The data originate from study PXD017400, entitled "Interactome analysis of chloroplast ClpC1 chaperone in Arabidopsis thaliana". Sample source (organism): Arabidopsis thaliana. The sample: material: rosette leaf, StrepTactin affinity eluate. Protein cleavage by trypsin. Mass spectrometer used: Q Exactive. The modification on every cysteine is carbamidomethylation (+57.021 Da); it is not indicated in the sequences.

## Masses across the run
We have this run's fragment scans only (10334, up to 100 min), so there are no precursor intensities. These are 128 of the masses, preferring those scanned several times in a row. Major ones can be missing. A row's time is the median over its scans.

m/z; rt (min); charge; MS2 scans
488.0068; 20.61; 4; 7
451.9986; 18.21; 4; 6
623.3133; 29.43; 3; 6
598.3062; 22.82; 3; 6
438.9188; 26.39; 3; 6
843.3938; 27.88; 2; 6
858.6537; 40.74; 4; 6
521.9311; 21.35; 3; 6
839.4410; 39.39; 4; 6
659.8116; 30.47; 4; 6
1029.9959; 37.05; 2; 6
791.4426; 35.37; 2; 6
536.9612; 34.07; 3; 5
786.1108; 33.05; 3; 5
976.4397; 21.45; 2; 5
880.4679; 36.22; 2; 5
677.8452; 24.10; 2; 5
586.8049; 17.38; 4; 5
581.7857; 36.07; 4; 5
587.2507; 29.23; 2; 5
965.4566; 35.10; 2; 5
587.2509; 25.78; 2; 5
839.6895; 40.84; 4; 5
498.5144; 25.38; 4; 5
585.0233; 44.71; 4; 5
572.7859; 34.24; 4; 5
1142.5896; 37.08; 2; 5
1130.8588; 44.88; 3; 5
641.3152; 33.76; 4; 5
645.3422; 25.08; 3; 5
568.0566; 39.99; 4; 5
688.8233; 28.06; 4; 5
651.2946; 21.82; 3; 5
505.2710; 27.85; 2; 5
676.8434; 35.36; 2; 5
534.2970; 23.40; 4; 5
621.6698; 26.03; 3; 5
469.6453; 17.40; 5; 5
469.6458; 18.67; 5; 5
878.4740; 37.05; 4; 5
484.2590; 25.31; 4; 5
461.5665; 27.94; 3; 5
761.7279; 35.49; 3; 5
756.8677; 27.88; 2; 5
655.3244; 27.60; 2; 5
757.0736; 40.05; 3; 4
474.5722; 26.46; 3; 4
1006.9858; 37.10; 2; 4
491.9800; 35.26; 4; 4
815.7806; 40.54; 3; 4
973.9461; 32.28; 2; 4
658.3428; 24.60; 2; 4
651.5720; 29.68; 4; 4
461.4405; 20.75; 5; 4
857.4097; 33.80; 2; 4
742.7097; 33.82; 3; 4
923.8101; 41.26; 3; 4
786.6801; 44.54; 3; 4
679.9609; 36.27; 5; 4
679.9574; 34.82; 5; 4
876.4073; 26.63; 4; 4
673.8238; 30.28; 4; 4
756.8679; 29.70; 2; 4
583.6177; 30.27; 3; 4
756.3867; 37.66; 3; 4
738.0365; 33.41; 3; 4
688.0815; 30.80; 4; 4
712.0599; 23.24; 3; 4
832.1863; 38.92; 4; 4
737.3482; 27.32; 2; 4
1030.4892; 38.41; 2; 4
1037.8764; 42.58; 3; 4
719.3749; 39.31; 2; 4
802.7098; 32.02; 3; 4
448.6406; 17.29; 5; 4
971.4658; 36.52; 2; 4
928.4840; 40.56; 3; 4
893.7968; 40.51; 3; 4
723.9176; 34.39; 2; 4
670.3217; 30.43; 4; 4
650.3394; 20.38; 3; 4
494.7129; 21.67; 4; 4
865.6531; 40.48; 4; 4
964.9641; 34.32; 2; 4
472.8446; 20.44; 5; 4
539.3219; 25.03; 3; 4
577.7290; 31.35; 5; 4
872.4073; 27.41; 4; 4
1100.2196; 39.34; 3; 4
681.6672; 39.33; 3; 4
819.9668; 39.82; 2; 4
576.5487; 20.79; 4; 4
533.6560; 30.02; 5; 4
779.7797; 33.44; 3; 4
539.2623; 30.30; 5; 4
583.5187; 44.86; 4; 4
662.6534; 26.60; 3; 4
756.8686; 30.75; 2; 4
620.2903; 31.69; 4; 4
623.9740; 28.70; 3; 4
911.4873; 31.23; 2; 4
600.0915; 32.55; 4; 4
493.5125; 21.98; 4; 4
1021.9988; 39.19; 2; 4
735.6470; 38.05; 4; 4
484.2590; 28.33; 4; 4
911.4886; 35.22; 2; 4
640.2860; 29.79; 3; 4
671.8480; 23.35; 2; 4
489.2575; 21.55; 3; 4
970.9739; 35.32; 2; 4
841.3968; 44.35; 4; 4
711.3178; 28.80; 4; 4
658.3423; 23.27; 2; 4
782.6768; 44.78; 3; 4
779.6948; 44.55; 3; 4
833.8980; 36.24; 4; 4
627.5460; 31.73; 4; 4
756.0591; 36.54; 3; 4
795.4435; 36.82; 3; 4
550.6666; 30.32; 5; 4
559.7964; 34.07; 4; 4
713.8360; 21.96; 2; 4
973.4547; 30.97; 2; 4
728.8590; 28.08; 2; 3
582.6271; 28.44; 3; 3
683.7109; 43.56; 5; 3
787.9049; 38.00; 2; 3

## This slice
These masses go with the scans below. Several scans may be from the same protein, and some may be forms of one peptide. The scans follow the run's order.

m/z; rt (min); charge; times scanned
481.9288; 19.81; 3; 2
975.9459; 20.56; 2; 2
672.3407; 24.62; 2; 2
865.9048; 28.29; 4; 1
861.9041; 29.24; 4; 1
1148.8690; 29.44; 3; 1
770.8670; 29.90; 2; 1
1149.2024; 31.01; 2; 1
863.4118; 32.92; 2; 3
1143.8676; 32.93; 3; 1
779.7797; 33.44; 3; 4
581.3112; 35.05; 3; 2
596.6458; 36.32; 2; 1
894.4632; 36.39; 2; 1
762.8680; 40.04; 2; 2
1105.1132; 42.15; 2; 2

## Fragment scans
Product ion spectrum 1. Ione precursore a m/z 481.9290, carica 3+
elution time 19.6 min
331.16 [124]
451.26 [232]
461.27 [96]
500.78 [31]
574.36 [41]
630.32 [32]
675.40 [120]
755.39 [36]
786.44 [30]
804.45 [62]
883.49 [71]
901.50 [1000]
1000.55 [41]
Ranked matches: {"IASGDVPETIEGKK": "firm, 99%"}
From: Chaperone protein ClpC1, chloroplastic (CLPC1, Q9FI56)
Peaks accounted for: 451.26 y(8)^2+; 461.27 y(4); 500.78 y(9)^2+; 574.36 y(5); 630.32 y(12)^2+; 675.40 y(6); 786.44 y(7)-H2O; 804.45 y(7); 883.49 y(8)-H2O; 901.50 y(8); 1000.55 y(9)

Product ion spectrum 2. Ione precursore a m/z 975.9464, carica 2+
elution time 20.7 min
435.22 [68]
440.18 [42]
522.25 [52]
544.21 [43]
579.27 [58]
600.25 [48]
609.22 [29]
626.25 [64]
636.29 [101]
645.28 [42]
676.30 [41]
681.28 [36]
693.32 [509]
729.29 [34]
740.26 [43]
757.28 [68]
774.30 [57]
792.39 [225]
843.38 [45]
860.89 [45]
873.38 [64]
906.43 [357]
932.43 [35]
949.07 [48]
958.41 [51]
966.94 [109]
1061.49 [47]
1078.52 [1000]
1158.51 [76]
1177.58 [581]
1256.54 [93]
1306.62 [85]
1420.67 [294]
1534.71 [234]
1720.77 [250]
Ranked matches: {"MVGENNEVTANVGGGSSSNK": "firm, 99%"}
From: Chaperone protein ClpC1, chloroplastic (CLPC1, Q9FI56)
Peaks accounted for: 435.22 y(4); 522.25 y(5); 579.27 y(6); 636.29 y(7); 676.30 y(8)-NH3; 693.32 y(8); 757.28 b(7)-NH3; 774.30 b(7); 792.39 y(9); 860.89 y(18)^2+; 873.38 b(8); 906.43 y(10); 966.94 p-H2O^2+; 1061.49 y(12)-NH3; 1078.52 y(12); 1177.58 y(13); 1306.62 y(14); 1420.67 y(15); 1534.71 y(16); 1720.77 y(18)

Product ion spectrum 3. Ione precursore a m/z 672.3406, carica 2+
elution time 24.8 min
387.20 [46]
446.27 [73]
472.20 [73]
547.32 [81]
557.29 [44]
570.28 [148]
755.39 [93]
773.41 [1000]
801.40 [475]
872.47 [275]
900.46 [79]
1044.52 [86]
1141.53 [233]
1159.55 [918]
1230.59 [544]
Ranked matches: {"IAS[+27.9949]GDVPETIEGK": "good, 90%"}
From: Chaperone protein ClpC1, chloroplastic (CLPC1, Q9FI56) (or a close relative)
Peaks accounted for: 446.27 y(4); 472.20 b(5); 547.32 y(5); 570.28 internal PETIE; 755.39 y(7)-H2O; 773.41 y(7); 872.47 y(8); 1044.52 y(10); 1141.53 y(11)-H2O; 1159.55 y(11); 1230.59 y(12)

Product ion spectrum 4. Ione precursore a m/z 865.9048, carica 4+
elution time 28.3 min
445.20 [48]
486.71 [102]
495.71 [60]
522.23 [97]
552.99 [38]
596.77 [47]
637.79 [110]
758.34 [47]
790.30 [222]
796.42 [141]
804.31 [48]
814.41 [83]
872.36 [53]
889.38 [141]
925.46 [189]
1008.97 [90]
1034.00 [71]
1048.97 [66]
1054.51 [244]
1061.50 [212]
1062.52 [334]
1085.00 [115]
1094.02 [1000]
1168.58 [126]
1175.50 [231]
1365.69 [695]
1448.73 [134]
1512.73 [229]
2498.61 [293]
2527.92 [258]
Ranked matches: {"M[+15.9949]VGENNEVTANVGGGSSSNKM[+15.9949]PTLEEYGTNLTK": "good, 90%"}
From: Chaperone protein ClpC1, chloroplastic (CLPC1, Q9FI56)
Peaks accounted for: 790.30 b(7); 796.42 y(7); 872.36 b(8)-NH3; 889.38 b(8); 925.46 y(8); 1054.51 y(9); 1085.00 y(21)-H2O^2+; 1094.02 y(21)^2+; 1175.50 b(11); 1365.69 y(12); 1448.73 y(13)-CH4SO; 1512.73 y(13)

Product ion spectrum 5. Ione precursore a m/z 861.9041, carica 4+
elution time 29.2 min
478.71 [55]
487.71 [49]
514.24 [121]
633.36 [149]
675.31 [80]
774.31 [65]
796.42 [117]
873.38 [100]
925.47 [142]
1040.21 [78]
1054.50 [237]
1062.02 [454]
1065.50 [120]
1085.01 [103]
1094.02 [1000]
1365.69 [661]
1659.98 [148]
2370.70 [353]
Relative to scan 4, the neutral mass is about 16.00 Da lighter. Shared peaks include that scan's y(7), y(8), y(9), y(12) and y(21)^2+. Moved by the same mass: that scan's b(8) to 873.38.
Ranked matches: {"MVGENNEVTANVGGGSSSNKM[+15.9949]PTLEEYGTNLTK": "good, 90%"}
From: Chaperone protein ClpC1, chloroplastic (CLPC1, Q9FI56)
Peaks accounted for: 633.36 y(6); 774.31 b(7); 796.42 y(7); 873.38 b(8); 925.47 y(8); 1054.50 y(9); 1062.02 y(21)-CH4SO^2+; 1065.50 y(20)^2+; 1085.01 y(21)-H2O^2+; 1094.02 y(21)^2+; 1365.69 y(12)

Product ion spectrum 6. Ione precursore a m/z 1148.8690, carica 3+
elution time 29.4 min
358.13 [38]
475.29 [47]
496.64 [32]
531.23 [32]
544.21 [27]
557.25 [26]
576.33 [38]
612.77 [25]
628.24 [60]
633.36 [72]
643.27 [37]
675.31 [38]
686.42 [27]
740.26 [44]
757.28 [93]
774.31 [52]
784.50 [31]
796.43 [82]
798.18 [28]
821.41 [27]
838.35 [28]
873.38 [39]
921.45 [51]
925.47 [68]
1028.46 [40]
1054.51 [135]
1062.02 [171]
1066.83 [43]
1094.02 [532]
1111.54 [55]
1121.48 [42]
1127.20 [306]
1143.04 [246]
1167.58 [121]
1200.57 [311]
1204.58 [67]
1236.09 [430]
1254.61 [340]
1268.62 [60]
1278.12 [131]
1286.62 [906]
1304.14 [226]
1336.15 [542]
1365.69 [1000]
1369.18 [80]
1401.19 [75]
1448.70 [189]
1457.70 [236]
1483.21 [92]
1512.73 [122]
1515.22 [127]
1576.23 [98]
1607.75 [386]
Same neutral mass as scan 5, in a different charge state and at about the same time. The peaks in common include scan 5's b(7), b(8), y(6), y(7), y(8), y(9), y(12) and y(21)^2+.
Ranked matches: {"MVGENNEVTANVGGGSSSNKM[+15.9949]PTLEEYGTNLTK": "firm, 99%"}
From: Chaperone protein ClpC1, chloroplastic (CLPC1, Q9FI56)
Peaks accounted for: 358.13 internal ENN; 475.29 y(4); 531.23 b(5); 576.33 y(5); 628.24 b(6)-NH3; 633.36 y(6); 757.28 b(7)-NH3; 774.31 b(7); 796.43 y(7); 873.38 b(8); 921.45 y(16)^2+; 925.47 y(8); 1054.51 y(9); 1062.02 y(21)-CH4SO^2+; 1094.02 y(21)^2+; 1167.58 y(10); 1200.57 y(23)^2+; 1236.09 y(24)^2+; 1254.61 y(25)-CH4SO^2+; 1286.62 y(25)^2+; 1336.15 y(26)^2+; 1365.69 y(12); 1448.70 y(28)-H2O^2+; 1457.70 y(28)^2+; 1512.73 y(13); 1607.75 y(31)^2+

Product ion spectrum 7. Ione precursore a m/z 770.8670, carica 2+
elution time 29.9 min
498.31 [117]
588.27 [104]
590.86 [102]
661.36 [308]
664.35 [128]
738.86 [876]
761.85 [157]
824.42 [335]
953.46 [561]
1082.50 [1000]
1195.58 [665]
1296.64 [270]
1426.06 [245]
Ranked matches: {"M[+15.9949]PTLEEYGT[+27.9949]NLTK": "tentative, 45%", "M[+15.9949]PTLEEYGTNLT[+27.9949]K": "tentative, 45%"}
Too few site-determining ions to place the modification firmly.
From: Chaperone protein ClpC1, chloroplastic (CLPC1, Q9FI56) (or a close relative)
Peaks accounted for (top candidate): 588.27 b(5); 661.36 y(6); 738.86 p-CH4SO^2+; 761.85 p-H2O^2+; 824.42 y(7); 953.46 y(8); 1082.50 y(9); 1195.58 y(10); 1296.64 y(11)

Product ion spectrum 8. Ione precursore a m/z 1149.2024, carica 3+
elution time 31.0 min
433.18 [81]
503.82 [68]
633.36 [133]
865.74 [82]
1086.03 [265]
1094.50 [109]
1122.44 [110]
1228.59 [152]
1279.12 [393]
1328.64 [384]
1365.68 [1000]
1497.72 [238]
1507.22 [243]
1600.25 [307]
Ranked matches: {"M[+15.9949]VGENNEVTAN[+0.9840]VGGGSSSNKMPTLEEYGTNLTK": "fair, 75%", "M[+15.9949]VGENNEVTANVGGGSSSN[+0.9840]KMPTLEEYGTNLTK": "speculative, 5%"}
Too few site-determining ions to place the modification firmly.
From: Chaperone protein ClpC1, chloroplastic (CLPC1, Q9FI56), if the peptide is right
Peaks accounted for (top candidate): 433.18 b(4); 633.36 y(6); 1086.03 y(21)^2+; 1228.59 y(24)^2+; 1279.12 y(25)^2+; 1328.64 y(26)^2+; 1507.22 y(29)^2+; 1600.25 y(31)^2+

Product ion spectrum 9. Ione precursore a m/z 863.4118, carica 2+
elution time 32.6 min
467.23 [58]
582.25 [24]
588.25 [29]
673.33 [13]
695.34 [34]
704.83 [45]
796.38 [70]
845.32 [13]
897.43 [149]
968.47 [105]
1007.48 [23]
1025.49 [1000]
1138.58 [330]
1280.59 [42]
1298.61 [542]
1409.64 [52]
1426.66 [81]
Ranked matches: {"GELQCIGATTLDEYR": "tentative, 50%", "GELQCIGATTIDEYR": "tentative, 50%"}
The I/L forms fit the peaks equally well.
From: Chaperone protein ClpC1, chloroplastic (CLPC1, Q9FI56) (or a close relative)
Peaks accounted for (top candidate): 467.23 y(3); 582.25 y(4); 588.25 b(5); 695.34 y(5); 704.83 y(12)-H2O^2+; 796.38 y(6); 897.43 y(7); 968.47 y(8); 1007.48 y(9)-H2O; 1025.49 y(9); 1138.58 y(10); 1280.59 y(11)-H2O; 1298.61 y(11); 1409.64 y(12)-NH3; 1426.66 y(12)

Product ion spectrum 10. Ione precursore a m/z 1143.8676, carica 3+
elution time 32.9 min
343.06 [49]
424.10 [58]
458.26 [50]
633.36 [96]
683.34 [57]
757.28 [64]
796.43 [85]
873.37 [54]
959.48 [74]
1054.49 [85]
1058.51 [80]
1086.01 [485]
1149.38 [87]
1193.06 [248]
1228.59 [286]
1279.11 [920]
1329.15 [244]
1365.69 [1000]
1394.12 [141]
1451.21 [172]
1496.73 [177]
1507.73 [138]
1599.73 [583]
Compared with scan 6, the neutral mass is about 15.00 Da lighter. Shared peaks include that scan's b(8), y(6), y(7), y(9) and y(12). Moved by the same mass, divided by the ion's charge: scan 6's y(23)^2+ to 1193.06, y(24)^2+ to 1228.59, y(25)^2+ to 1279.11.
Ranked matches: {"MVGENNEVTAN[+0.9840]VGGGSSSNKMPTLEEYGTNLTK": "fair, 80%"}
From: Chaperone protein ClpC1, chloroplastic (CLPC1, Q9FI56), if the peptide is right
Peaks accounted for: 458.26 y(4)-NH3; 633.36 y(6); 683.34 y(12)^2+; 757.28 b(7)-NH3; 796.43 y(7); 873.37 b(8); 1054.49 y(9); 1086.01 y(21)^2+; 1193.06 y(23)^2+; 1228.59 y(24)^2+; 1279.11 y(25)^2+; 1365.69 y(12); 1496.73 y(13)

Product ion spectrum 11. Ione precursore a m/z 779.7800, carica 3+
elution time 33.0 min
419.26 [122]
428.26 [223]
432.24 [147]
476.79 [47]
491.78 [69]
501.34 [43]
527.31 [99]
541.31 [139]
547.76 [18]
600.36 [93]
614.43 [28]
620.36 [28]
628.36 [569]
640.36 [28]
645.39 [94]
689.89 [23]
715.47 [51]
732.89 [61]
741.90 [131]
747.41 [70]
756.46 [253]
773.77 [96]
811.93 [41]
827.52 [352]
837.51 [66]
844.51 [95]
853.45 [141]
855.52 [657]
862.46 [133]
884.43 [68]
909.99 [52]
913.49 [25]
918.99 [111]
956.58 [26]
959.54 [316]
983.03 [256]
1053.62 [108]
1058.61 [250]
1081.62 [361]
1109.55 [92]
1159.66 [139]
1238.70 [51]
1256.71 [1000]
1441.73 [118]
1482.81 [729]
Ranked matches: {"RFQPVKVPEPTVDETIQILK": "firm, 99%"}
From: Chaperone protein ClpC1, chloroplastic (CLPC1, Q9FI56)
Peaks accounted for: 419.26 b(7)-H2O^2+; 428.26 b(7)^2+; 432.24 b(3); 476.79 b(8)^2+; 501.34 y(4); 541.31 b(9)^2+; 600.36 a(5); 614.43 y(5); 628.36 b(5); 640.36 b(11)^2+; 689.89 b(12)^2+; 715.47 y(6); 732.89 y(13)-H2O^2+; 741.90 y(13)^2+; 747.41 b(13)^2+; 756.46 b(6); 773.77 p-H2O^3+; 811.93 b(14)^2+; 837.51 b(7)-H2O; 844.51 y(7); 853.45 b(15)-H2O^2+; 855.52 b(7); 862.46 b(15)^2+; 909.99 b(16)-H2O^2+; 918.99 b(16)^2+; 959.54 y(8); 983.03 b(17)^2+; 1053.62 a(9); 1058.61 y(9); 1081.62 b(9); 1159.66 y(10); 1238.70 y(11)-H2O; 1256.71 y(11); 1482.81 y(13)

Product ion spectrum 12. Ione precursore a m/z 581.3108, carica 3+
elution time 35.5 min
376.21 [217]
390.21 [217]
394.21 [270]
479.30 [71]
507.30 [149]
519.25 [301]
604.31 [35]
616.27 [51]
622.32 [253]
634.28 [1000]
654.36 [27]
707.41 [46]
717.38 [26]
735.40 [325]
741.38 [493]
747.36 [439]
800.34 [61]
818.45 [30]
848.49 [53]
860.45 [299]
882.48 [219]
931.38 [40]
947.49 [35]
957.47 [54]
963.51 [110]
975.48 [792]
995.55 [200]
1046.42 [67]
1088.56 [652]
Ranked matches: {"FLPD[-18.0106]KAIDLIDEAGSR": "fair, 80%"}
From: Chaperone protein ClpC1, chloroplastic (CLPC1, Q9FI56) (or a close relative), if the peptide is right
Peaks accounted for: 390.21 y(4); 507.30 internal PD[-18.0106]KAI; 519.25 y(5); 616.27 y(6)-H2O; 622.32 internal PD[-18.0106]KAID; 634.28 y(6); 654.36 b(6); 741.38 y(14)^2+; 747.36 y(7); 860.45 y(8); 882.48 b(8); 957.47 y(9)-H2O; 975.48 y(9); 995.55 b(9); 1088.56 y(10)

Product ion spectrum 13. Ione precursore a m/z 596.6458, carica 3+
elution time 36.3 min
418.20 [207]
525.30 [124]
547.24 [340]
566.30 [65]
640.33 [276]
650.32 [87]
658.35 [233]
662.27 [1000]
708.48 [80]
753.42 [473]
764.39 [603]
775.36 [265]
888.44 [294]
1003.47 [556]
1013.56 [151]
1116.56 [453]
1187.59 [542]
Ranked matches: {"FLPDKAIDLIDEAGS[+27.9949]R": "good, 85%"}
From: Chaperone protein ClpC1, chloroplastic (CLPC1, Q9FI56) (or a close relative)
Peaks accounted for: 418.20 y(4); 525.30 internal PDKAI; 547.24 y(5); 640.33 internal PDKAID; 658.35 y(12)^2+; 662.27 y(6); 764.39 y(14)^2+; 775.36 y(7); 888.44 y(8); 1003.47 y(9); 1013.56 b(9); 1116.56 y(10); 1187.59 y(11)

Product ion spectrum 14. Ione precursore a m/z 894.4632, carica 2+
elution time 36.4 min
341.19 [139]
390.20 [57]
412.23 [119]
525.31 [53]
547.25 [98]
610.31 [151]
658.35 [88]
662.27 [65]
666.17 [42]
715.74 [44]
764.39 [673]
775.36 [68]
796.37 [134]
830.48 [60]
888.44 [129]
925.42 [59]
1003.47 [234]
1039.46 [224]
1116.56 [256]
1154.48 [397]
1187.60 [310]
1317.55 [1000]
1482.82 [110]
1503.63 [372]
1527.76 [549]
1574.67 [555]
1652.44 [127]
Same neutral mass as scan 13, at another charge and at about the same time. The peaks in common include scan 13's y(6), y(7), y(8), y(9), y(10), y(11), y(12)^2+ and y(14)^2+.
Ranked matches: {"FLPDKAIDLIDEAGS[+27.9949]R": "good, 85%"}
From: Chaperone protein ClpC1, chloroplastic (CLPC1, Q9FI56) (or a close relative)
Peaks accounted for: 547.25 y(5); 658.35 y(12)^2+; 662.27 y(6); 764.39 y(14)^2+; 775.36 y(7); 888.44 y(8); 1003.47 y(9); 1116.56 y(10); 1187.60 y(11); 1527.76 y(14)

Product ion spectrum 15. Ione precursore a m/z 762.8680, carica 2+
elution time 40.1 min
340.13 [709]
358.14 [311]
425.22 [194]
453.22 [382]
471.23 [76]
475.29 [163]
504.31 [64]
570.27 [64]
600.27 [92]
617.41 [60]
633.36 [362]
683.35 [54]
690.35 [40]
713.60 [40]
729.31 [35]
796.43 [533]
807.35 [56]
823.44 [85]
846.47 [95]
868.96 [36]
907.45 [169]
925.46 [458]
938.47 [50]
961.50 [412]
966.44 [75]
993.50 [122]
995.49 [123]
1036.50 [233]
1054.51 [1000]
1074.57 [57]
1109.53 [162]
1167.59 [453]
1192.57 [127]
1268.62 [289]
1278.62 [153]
Against scan 6, this peptide measures about 1919.86 Da lighter. Shared peaks include scan 6's y(4), y(6), y(7), y(8), y(9) and y(10).
Ranked matches: {"[+27.9949]-MPTLEEYGTNLTK": "good, 90%"}
From: Chaperone protein ClpC1, chloroplastic (CLPC1, Q9FI56) (or a close relative)
Peaks accounted for: 340.13 b(3)-H2O; 358.14 b(3); 453.22 b(4)-H2O; 471.23 b(4); 475.29 y(4); 600.27 b(5); 633.36 y(6); 683.35 y(12)^2+; 729.31 b(6); 796.43 y(7); 907.45 y(8)-H2O; 925.46 y(8); 1036.50 y(9)-H2O; 1054.51 y(9); 1167.59 y(10); 1268.62 y(11)

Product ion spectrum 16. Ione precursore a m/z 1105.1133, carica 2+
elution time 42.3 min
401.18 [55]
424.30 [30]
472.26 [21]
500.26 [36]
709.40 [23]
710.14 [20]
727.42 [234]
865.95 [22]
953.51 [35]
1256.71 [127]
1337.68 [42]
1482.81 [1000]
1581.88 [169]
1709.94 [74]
Ranked matches: {"[+27.9949]-FQPVKVPEPTVDETIQILK": "speculative, 30%", "FQPVK[+27.9949]VPEPTVDETIQILK": "speculative, 10%"}
Too few site-determining ions to place the modification firmly.
From: Chaperone protein ClpC1, chloroplastic (CLPC1, Q9FI56), if the peptide is right
Peaks accounted for (top candidate): 401.18 b(3); 424.30 internal PVKV; 709.40 b(6)-H2O; 727.42 b(6); 953.51 b(8); 1256.71 y(11); 1482.81 y(13); 1581.88 y(14); 1709.94 y(15)

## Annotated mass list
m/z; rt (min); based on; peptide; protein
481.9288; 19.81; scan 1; IASGDVPETIEGKK; CLPC1
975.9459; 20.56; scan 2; MVGENNEVTANVGGGSSSNK; CLPC1
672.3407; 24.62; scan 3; IAS[+27.9949]GDVPETIEGK; CLPC1 (or a close relative)
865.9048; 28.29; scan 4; M[+15.9949]VGENNEVTANVGGGSSSNKM[+15.9949]PTLEEYGTNLTK; CLPC1
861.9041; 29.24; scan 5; MVGENNEVTANVGGGSSSNKM[+15.9949]PTLEEYGTNLTK; CLPC1
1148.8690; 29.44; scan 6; MVGENNEVTANVGGGSSSNKM[+15.9949]PTLEEYGTNLTK; CLPC1
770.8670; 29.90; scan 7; M[+15.9949]PTLEEYGT[+27.9949]NLTK (site uncertain); CLPC1 (or a close relative)
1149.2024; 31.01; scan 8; M[+15.9949]VGENNEVTAN[+0.9840]VGGGSSSNKMPTLEEYGTNLTK (uncertain); CLPC1, if the peptide is right
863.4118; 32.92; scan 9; GELQCIGATTLDEYR (I or L uncertain); CLPC1 (or a close relative)
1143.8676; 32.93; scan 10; MVGENNEVTAN[+0.9840]VGGGSSSNKMPTLEEYGTNLTK (uncertain); CLPC1, if the peptide is right
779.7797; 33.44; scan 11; RFQPVKVPEPTVDETIQILK; CLPC1
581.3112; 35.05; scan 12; FLPD[-18.0106]KAIDLIDEAGSR (uncertain); CLPC1 (or a close relative), if the peptide is right
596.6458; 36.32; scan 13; FLPDKAIDLIDEAGS[+27.9949]R; CLPC1 (or a close relative)
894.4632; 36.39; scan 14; FLPDKAIDLIDEAGS[+27.9949]R; CLPC1 (or a close relative)
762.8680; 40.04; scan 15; [+27.9949]-MPTLEEYGTNLTK; CLPC1 (or a close relative)
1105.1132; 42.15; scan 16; [+27.9949]-FQPVKVPEPTVDETIQILK (only a guess); CLPC1, if the peptide is right

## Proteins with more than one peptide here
- Scans 1, 2, 3, 4, 5, 6, 7, 9, 11, 13, 14 and 15: 8 peptides of Chaperone protein ClpC1, chloroplastic (CLPC1, Q9FI56). These scans cover residues 234-266, 319-332, 401-415, 427-446 and 480-495 of its 929 residues. 4 of the peptides could also come from a close relative. Scans 8, 10, 12 and 16 may belong here too.